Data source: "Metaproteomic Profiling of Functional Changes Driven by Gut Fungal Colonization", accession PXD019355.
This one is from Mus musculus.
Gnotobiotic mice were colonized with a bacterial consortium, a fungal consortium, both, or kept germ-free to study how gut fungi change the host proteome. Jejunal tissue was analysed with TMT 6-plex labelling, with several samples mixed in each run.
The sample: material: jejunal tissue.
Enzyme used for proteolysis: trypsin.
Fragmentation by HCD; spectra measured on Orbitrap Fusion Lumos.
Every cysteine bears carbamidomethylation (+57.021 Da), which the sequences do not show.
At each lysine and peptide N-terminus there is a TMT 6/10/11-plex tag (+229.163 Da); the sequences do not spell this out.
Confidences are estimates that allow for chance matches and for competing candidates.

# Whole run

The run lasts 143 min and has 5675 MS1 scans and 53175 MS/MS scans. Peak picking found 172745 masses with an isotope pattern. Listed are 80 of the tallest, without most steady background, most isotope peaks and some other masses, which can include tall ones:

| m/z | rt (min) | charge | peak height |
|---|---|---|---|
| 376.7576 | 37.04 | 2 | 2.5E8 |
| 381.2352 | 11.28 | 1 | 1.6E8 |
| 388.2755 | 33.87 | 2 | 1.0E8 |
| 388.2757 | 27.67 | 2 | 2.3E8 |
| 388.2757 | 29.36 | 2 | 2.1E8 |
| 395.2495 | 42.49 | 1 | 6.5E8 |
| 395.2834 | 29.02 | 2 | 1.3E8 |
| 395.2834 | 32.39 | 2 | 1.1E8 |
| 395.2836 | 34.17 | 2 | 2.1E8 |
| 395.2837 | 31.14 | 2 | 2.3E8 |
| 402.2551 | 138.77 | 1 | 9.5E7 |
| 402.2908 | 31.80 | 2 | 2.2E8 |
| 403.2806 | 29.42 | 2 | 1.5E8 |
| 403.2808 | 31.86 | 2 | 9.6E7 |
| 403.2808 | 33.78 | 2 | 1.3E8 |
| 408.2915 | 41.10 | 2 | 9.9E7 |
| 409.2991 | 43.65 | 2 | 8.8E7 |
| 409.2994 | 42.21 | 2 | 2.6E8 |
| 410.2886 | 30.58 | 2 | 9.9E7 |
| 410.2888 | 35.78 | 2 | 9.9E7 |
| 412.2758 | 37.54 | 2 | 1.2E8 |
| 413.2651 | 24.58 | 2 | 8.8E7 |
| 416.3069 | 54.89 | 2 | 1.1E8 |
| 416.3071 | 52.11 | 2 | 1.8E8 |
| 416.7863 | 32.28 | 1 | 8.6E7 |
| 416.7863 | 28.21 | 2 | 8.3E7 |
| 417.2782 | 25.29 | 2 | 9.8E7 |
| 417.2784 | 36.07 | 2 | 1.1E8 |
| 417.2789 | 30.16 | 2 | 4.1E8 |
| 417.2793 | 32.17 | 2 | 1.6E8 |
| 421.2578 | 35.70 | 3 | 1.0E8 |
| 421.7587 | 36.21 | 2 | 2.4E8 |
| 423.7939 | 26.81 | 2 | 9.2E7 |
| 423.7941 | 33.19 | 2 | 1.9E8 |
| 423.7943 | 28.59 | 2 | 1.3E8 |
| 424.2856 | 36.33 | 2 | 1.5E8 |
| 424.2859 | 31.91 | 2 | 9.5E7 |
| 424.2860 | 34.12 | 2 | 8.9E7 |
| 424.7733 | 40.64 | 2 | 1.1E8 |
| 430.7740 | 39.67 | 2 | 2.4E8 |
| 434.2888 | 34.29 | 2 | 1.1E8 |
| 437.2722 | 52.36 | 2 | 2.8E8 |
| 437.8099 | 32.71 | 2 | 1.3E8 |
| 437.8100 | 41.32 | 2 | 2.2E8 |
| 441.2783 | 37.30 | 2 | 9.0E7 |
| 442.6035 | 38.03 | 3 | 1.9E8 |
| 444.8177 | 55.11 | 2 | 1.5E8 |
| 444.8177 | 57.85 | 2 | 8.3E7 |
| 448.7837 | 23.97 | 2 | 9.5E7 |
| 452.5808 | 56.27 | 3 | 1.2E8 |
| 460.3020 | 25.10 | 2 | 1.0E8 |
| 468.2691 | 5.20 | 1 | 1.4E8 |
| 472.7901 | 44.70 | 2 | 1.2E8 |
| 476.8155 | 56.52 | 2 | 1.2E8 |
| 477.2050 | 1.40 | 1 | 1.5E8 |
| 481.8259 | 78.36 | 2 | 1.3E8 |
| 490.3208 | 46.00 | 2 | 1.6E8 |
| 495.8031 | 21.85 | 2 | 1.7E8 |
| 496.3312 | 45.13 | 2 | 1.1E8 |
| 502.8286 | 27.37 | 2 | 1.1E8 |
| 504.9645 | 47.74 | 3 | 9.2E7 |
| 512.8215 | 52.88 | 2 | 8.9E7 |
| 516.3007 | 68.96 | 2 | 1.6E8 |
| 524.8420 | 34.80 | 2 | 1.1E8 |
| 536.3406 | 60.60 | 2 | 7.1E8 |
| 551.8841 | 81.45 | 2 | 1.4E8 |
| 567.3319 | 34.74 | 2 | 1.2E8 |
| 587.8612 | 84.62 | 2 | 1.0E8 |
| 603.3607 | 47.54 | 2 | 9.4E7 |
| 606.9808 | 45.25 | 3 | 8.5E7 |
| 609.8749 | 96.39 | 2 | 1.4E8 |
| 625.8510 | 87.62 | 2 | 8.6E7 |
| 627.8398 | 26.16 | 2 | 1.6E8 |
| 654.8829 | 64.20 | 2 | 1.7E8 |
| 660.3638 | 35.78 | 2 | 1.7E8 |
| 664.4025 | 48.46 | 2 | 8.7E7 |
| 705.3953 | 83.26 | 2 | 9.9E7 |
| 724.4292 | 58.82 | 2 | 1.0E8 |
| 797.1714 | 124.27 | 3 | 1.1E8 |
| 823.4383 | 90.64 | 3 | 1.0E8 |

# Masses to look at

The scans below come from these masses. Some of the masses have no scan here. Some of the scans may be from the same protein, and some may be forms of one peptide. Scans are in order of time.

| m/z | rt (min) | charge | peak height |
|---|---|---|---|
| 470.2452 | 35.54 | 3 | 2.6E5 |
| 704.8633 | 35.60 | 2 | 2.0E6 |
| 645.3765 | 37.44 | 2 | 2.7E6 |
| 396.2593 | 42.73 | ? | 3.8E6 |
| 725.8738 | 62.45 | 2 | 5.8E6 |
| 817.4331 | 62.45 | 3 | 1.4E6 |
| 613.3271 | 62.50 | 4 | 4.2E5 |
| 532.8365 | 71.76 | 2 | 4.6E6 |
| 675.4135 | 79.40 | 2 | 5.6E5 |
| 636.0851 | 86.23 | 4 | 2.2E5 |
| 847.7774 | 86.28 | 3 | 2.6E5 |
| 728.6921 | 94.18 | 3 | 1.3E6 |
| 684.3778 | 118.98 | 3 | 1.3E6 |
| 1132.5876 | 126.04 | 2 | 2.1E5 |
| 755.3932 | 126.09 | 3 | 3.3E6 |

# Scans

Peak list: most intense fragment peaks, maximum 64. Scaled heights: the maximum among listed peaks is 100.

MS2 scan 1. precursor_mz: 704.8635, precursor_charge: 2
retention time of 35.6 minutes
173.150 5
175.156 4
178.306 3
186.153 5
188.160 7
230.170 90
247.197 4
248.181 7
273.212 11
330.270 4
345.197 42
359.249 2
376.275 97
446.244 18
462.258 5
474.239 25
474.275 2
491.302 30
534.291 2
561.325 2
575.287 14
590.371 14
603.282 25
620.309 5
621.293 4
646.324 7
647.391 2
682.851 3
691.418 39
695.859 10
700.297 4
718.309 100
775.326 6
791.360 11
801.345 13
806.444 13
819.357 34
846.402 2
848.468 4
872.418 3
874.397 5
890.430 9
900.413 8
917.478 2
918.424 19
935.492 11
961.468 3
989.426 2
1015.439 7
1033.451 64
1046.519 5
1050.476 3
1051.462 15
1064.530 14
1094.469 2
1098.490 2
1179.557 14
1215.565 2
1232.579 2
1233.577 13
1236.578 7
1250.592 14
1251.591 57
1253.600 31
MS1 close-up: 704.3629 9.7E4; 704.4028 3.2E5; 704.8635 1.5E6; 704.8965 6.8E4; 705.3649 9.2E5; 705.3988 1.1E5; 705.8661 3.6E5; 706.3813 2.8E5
Peak labels:
ion	m/z
tag ion	230.170
b1	345.197
y1-NH3	359.249
y1	376.275
a2	446.244
b2	474.239
y2-NH3	474.275
y2	491.302
a3	575.287
y3	590.371
b3	603.282
y4	691.418
precursor-H2O(2+)	695.859
b4-H2O	700.297
b4	718.309
a5	791.360
b5-H2O	801.345
y5	806.444
b5	819.357
a6	890.430
b6-H2O	900.413
y6-H2O	917.478
b6	918.424
y6	935.492
b7-H2O	1015.439
b7	1033.451
y7-H2O	1046.519
y7	1064.530
Potential peptides:
#1 DEEDTVDK - 99%
Source protein: Annexin A13 (Anxa13, Q99JG3)

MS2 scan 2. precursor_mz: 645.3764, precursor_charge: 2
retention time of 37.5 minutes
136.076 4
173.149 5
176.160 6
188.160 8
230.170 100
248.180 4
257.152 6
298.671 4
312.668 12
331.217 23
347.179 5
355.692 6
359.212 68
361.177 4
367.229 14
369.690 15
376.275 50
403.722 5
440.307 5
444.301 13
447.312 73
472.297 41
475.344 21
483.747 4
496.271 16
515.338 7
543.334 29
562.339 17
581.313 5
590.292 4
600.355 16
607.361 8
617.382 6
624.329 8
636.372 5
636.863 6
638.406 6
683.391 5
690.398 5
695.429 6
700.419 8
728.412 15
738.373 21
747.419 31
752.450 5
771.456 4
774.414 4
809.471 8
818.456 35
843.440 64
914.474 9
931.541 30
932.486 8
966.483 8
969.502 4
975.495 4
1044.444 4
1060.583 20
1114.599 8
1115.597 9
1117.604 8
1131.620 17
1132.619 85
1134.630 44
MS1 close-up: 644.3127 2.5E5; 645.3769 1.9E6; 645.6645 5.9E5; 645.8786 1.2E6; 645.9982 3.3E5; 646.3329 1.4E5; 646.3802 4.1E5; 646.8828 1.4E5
Peak labels:
ion	m/z
tag ion	230.170
a1	331.217
b1	359.212
y1	376.275
a2	444.301
y2	447.312
b2	472.297
a3	515.338
b3	543.334
y3	562.339
b4	600.355
precursor-H2O(2+)	636.372
precursor-NH3(2+)	636.863
y4	690.398
a5	700.419
b5	728.412
y5	747.419
y6	818.456
b6	843.440
b7	914.474
y7	931.541
Potential peptides:
#1 ELAGQDAK - 99%
Source protein: Annexin A13 (Anxa13, Q99JG3)
Apparently also in the isolation window: HEQNIDCGGGYVK (3+), giving y2 475.344, b2 496.271, b3 624.329, y3 638.406, y4 695.429, b4 738.373, y5 752.450, y6 809.471, b6 966.483, y7 969.502

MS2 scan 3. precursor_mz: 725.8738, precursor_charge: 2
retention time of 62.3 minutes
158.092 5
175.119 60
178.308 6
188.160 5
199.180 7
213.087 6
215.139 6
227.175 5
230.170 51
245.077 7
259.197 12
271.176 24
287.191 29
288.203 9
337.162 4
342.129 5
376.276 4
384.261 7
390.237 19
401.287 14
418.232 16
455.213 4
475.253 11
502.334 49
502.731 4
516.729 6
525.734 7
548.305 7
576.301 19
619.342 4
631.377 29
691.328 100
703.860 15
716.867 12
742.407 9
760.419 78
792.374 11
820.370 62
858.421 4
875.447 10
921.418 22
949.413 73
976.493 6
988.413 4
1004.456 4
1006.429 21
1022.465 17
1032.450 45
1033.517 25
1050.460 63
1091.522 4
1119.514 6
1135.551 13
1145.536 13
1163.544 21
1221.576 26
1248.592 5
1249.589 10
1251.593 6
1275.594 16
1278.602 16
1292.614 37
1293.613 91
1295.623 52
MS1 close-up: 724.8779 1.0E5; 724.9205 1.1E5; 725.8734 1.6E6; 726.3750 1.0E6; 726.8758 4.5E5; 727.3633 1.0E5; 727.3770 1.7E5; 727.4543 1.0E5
Peak labels:
ion	m/z
y1-NH3	158.092
y1	175.119
LI-CO internal	199.180
TL internal	215.139
LI internal	227.175
tag ion	230.170
DE internal	245.077
a1	259.197
y2-NH3	271.176
b1	287.191
y2	288.203
y3-NH3	384.261
a2	390.237
y3	401.287
b2	418.232
b3	475.253
y4	502.334
a4	548.305
b4	576.301
y5	631.377
b5	691.328
precursor-H2O(2+)	716.867
y6-H2O	742.407
y6	760.419
a6	792.374
b6	820.370
y7-NH3	858.421
y7	875.447
a7	921.418
b7	949.413
y8	976.493
a8	1022.465
b8-H2O	1032.450
y9	1033.517
b8	1050.460
a9	1135.551
b9-H2O	1145.536
b9	1163.544
Potential peptides:
#1 GMGTDEETLIR - 99%
Source protein: Annexin A13 (Anxa13, Q99JG3)

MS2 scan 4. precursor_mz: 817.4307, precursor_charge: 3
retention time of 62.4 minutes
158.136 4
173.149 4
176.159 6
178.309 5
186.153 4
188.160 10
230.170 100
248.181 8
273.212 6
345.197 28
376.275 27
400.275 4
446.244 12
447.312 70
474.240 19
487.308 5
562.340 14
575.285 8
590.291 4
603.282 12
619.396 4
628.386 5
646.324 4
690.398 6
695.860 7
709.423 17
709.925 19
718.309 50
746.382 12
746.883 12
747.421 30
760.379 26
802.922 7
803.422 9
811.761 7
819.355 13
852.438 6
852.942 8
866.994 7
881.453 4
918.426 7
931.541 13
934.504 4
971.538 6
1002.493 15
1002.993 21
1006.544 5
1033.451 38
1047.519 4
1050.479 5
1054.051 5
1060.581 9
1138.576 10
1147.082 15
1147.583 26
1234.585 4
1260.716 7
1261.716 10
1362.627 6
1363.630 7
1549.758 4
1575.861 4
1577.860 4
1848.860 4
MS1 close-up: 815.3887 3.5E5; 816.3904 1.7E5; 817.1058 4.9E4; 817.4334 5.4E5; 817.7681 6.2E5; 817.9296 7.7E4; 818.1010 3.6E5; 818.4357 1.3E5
Against scan 1, this peptide measures about 1041.56 Da heavier. Recurring here: that scan's b1, b2, b3, b4, b5, b6, b7 and y1.
Peak labels:
ion	m/z
tag ion	230.170
b1	345.197
y1	376.275
a2	446.244
y2	447.312
b2	474.240
KE internal	487.308
y3	562.340
a3	575.285
b3	603.282
y4	690.398
b8(2+)	695.860
y9(2+)	709.423
y9(2+) isotope	709.925
b4	718.309
y5	747.421
b9(2+)	760.379
precursor-NH3(3+)	811.761
b5	819.355
b11(2+)	852.438
b11(2+) isotope	852.942
y12(2+)	866.994
b6	918.426
y7	931.541
b14(2+)	1002.493
b14(2+) isotope	1002.993
b7	1033.451
y8	1060.581
Potential peptides:
#1 DEEDTVDKELAGQDAK - 99%
Source protein: Annexin A13 (Anxa13, Q99JG3)

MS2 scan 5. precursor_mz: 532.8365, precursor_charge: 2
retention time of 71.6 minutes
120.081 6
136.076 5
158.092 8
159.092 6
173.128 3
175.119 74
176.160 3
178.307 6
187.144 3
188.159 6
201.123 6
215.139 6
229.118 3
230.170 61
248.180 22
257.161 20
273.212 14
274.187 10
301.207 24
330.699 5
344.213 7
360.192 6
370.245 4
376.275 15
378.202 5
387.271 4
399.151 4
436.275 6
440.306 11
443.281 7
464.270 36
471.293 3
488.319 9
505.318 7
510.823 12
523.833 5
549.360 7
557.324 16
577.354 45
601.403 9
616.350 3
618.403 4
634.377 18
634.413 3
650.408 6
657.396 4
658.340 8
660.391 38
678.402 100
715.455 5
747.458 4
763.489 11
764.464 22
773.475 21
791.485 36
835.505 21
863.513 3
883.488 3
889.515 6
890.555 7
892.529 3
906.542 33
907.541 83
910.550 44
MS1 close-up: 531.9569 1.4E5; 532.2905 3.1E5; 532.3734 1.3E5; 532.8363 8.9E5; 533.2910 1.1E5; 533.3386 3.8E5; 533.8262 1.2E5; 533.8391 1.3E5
Peak labels:
ion	m/z
immonium Y	136.076
y1-NH3	158.092
y1	175.119
LT-CO internal	187.144
LT internal	215.139
tag ion	230.170
y2-NH3	257.161
a1	273.212
y2	274.187
b1	301.207
YLT-H2O internal	360.192
y3-NH3	370.245
YLT internal	378.202
y3	387.271
a2	436.275
b2	464.270
y4-NH3	471.293
y4	488.319
precursor-H2O(2+)	523.833
a3	549.360
b3	577.354
y5	601.403
a4	650.408
b4-H2O	660.391
b4	678.402
a5	763.489
y6	764.464
b5-H2O	773.475
b5	791.485
b6	890.555
Potential peptides:
#1 AYLTIVR - 99%
Source protein: Annexin A13 (Anxa13, Q99JG3)

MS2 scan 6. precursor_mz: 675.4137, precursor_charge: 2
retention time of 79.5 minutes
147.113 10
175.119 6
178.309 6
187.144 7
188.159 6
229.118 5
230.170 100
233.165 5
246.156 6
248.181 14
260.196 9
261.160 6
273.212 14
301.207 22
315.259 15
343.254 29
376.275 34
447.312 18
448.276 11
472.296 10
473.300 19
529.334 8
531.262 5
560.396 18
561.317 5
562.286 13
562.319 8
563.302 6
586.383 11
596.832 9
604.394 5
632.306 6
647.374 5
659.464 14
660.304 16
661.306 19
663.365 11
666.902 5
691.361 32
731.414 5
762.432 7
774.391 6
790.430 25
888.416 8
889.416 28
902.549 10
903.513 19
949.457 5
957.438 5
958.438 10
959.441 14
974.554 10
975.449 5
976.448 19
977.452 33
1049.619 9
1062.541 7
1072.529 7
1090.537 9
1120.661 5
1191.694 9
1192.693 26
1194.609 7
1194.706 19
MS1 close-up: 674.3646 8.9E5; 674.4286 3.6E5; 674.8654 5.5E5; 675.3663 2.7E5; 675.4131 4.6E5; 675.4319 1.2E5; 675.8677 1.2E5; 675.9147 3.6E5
Peak labels:
ion	m/z
tag ion	230.170
a1	273.212
b1	301.207
y1	376.275
y2	447.312
b2	448.276
y3	560.396
b3	562.319
y4	659.464
a4	663.365
precursor-NH3(2+)	666.902
b4	691.361
a5	762.432
b5	790.430
y6	902.549
b6	903.513
b7	974.554
y7	1049.619
Potential peptides:
#1 AFNEVLAK - 99%
Source protein: Annexin A13 (Anxa13, Q99JG3)

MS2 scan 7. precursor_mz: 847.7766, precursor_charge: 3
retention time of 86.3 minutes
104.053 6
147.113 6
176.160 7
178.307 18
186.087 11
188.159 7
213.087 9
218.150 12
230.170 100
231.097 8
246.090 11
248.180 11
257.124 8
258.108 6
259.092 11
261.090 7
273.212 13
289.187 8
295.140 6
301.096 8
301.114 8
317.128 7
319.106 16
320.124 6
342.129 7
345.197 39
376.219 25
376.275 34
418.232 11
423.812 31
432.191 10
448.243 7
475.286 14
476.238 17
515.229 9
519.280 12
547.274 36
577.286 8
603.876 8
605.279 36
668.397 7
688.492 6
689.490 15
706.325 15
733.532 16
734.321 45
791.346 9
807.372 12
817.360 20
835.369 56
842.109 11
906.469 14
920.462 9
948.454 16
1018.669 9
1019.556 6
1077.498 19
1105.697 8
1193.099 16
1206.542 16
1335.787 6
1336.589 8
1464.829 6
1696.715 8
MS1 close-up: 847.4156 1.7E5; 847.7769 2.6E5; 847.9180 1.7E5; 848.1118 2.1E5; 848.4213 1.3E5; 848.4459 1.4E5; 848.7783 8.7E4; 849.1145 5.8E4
Peak labels:
ion	m/z
immonium M	104.053
ET-H2O internal	213.087
tag ion	230.170
ET internal	231.097
EE internal	259.092
ME internal	261.090
b1	345.197
y1	376.275
y3(2+)	423.812
a2	448.243
b2	476.238
a3	577.286
y7(2+)	603.876
b3	605.279
y8(2+)	668.397
a4	706.325
y2	733.532
b4	734.321
a5	807.372
b5-H2O	817.360
b5	835.369
precursor-NH3(3+)	842.109
a6	920.462
b6	948.454
y5	1018.669
b7	1077.498
y6	1105.697
b8	1206.542
y8	1335.787
y9	1464.829
Potential peptides:
#1 DMEETIEEETSGDLKK - 99%
Source protein: Annexin A13 (Anxa13, Q99JG3)

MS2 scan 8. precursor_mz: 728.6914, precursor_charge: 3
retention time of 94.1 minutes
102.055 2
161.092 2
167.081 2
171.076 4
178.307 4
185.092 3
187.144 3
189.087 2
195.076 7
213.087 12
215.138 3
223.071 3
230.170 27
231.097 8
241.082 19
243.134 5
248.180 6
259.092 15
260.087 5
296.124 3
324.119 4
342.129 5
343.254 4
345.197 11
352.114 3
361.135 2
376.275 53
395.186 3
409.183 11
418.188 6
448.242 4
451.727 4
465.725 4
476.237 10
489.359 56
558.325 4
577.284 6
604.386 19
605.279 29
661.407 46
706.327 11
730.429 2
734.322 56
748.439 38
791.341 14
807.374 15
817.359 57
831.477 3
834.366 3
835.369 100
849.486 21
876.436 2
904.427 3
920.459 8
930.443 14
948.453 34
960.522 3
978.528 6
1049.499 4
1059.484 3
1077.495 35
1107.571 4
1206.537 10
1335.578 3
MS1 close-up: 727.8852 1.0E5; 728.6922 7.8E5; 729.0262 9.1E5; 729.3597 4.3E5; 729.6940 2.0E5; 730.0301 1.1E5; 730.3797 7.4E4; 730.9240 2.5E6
Relative to scan 7, the neutral mass is about 357.26 Da lighter. Recurring here: scan 7's b2, b3, b4, b5, b6, b7, b8 and y1. Moved by the same mass: that scan's y5 to 661.407 (y4 here), y6 to 748.439 (y5 here), y8 to 978.528 (y7 here), y9 to 1107.571 (y8 here).
Peak labels:
ion	m/z
immonium E	102.055
TS-CO internal	161.092
TS-H2O internal	171.076
TI-CO internal	187.144
TS internal	189.087
ET-H2O internal	213.087
TI internal	215.138
tag ion	230.170
ET internal	231.097
EE-H2O internal	241.082
IE internal	243.134
EE internal	259.092
SGD internal	260.087
b1	345.197
TSGD internal	361.135
y1	376.275
a2	448.242
b2	476.237
y2	489.359
a3	577.284
y3	604.386
b3	605.279
y4	661.407
a4	706.327
y5-H2O	730.429
b4	734.322
y5	748.439
a5	807.374
b5-H2O	817.359
y6-H2O	831.477
b5	835.369
y6	849.486
a6	920.459
b6-H2O	930.443
b6	948.453
y7-H2O	960.522
y7	978.528
a7	1049.499
b7-H2O	1059.484
b7	1077.495
y8	1107.571
b8	1206.537
b9	1335.578
Potential peptides:
#1 DMEETIEEETSGDLK - 99%
Source protein: Annexin A13 (Anxa13, Q99JG3)

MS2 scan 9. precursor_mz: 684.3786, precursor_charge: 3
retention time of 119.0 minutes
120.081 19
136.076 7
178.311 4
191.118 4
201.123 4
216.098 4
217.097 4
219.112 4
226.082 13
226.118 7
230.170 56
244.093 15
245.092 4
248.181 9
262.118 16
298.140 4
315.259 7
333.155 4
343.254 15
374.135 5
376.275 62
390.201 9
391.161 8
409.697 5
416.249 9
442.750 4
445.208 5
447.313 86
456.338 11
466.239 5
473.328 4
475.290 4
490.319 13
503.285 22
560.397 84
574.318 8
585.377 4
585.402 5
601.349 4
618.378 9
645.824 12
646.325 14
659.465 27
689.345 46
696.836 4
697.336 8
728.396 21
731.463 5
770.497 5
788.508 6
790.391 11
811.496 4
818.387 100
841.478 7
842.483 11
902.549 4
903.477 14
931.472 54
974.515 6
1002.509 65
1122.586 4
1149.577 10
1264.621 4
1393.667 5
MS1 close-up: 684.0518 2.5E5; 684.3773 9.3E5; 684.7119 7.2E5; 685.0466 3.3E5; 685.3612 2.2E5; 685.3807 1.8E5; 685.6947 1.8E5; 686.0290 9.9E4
Relative to scan 6, the neutral mass is about 701.30 Da heavier. Recurring here: scan 6's y1, y2, y3, y4 and y6. Shifted by that mass: that scan's b1 to 1002.509 (b7 here), b2 to 1149.577 (b8 here).
Peak labels:
ion	m/z
immonium F	120.081
AF-CO internal	191.118
NE-CO internal	216.098
AF internal	219.112
NE-H2O internal	226.082
tag ion	230.170
NE internal	244.093
FN internal	262.118
AFN internal	333.155
y1	376.275
FNE internal	391.161
b1	416.249
y2	447.313
y3	560.397
b3	574.318
y4	659.465
b4	689.345
y5-H2O	770.497
y5	788.508
a5	790.391
b5	818.387
y6	902.549
a6	903.477
b6	931.472
a7	974.515
b7	1002.509
b8	1149.577
Potential peptides:
#1 WGTDELAFNEVLAK - 99%
Source protein: Annexin A13 (Anxa13, Q99JG3)

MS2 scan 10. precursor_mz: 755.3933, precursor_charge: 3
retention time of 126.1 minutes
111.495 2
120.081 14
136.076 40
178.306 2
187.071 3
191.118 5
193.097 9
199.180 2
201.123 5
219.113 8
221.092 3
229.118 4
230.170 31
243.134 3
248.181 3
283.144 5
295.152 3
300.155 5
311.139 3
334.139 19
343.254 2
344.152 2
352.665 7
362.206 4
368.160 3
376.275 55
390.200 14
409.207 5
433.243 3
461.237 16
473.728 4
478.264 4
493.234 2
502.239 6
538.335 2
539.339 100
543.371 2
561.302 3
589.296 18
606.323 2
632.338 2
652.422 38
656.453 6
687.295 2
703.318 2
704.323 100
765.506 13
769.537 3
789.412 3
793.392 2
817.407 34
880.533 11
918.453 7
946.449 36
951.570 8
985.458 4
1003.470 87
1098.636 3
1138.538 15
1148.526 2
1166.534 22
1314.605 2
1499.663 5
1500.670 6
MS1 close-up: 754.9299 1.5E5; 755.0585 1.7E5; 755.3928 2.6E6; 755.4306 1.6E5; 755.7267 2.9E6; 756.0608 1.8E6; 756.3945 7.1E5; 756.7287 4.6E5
Peak labels:
ion	m/z
immonium F	120.081
immonium Y	136.076
EG internal	187.071
FA-CO internal	191.118
GY-CO internal	193.097
DL-CO internal	201.123
FA internal	219.113
GY internal	221.092
DL internal	229.118
tag ion	230.170
LE internal	243.134
YF-CO internal	283.144
LEG internal	300.155
YF internal	311.139
FAD internal	334.139
a1	362.206
GYF internal	368.160
y1	376.275
b1	390.200
a2	433.243
b2	461.237
y2	539.339
a3	561.302
b3	589.296
y3	652.422
b4-NH3	687.295
b4	704.323
y4	765.506
a5	789.412
b5	817.407
y5	880.533
a6	918.453
b6	946.449
y6	951.570
b7-H2O	985.458
b7	1003.470
y7	1098.636
a8	1138.538
b8-H2O	1148.526
b8	1166.534
b11	1499.663
b11 isotope	1500.670
Potential peptides:
#1 CAQDLEGYFADLLYK - 99%
Source protein: Annexin A13 (Anxa13, Q99JG3)

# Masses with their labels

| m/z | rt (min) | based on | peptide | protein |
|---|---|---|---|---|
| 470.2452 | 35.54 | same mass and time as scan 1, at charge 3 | DEEDTVDK | Anxa13 |
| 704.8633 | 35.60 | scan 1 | DEEDTVDK | Anxa13 |
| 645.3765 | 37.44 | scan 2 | ELAGQDAK | Anxa13 |
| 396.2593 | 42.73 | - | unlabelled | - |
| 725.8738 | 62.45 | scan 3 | GMGTDEETLIR | Anxa13 |
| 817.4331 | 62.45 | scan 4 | DEEDTVDKELAGQDAK | Anxa13 |
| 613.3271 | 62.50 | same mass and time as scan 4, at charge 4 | DEEDTVDKELAGQDAK | Anxa13 |
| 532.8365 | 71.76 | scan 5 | AYLTIVR | Anxa13 |
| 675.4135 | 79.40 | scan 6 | AFNEVLAK | Anxa13 |
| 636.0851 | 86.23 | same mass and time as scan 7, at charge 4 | DMEETIEEETSGDLKK | Anxa13 |
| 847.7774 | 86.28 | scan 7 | DMEETIEEETSGDLKK | Anxa13 |
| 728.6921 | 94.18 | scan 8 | DMEETIEEETSGDLK | Anxa13 |
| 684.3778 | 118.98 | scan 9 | WGTDELAFNEVLAK | Anxa13 |
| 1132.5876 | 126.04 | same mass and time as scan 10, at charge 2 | CAQDLEGYFADLLYK | Anxa13 |
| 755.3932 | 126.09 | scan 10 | CAQDLEGYFADLLYK | Anxa13 |

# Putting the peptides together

- Scans 1, 2, 3, 4, 5, 6, 7, 8, 9 and 10: 10 peptides of Annexin A13 (Anxa13, Q99JG3). These scans cover residues 162-177, 187-200, 220-257 and 261-271 of its 317 residues.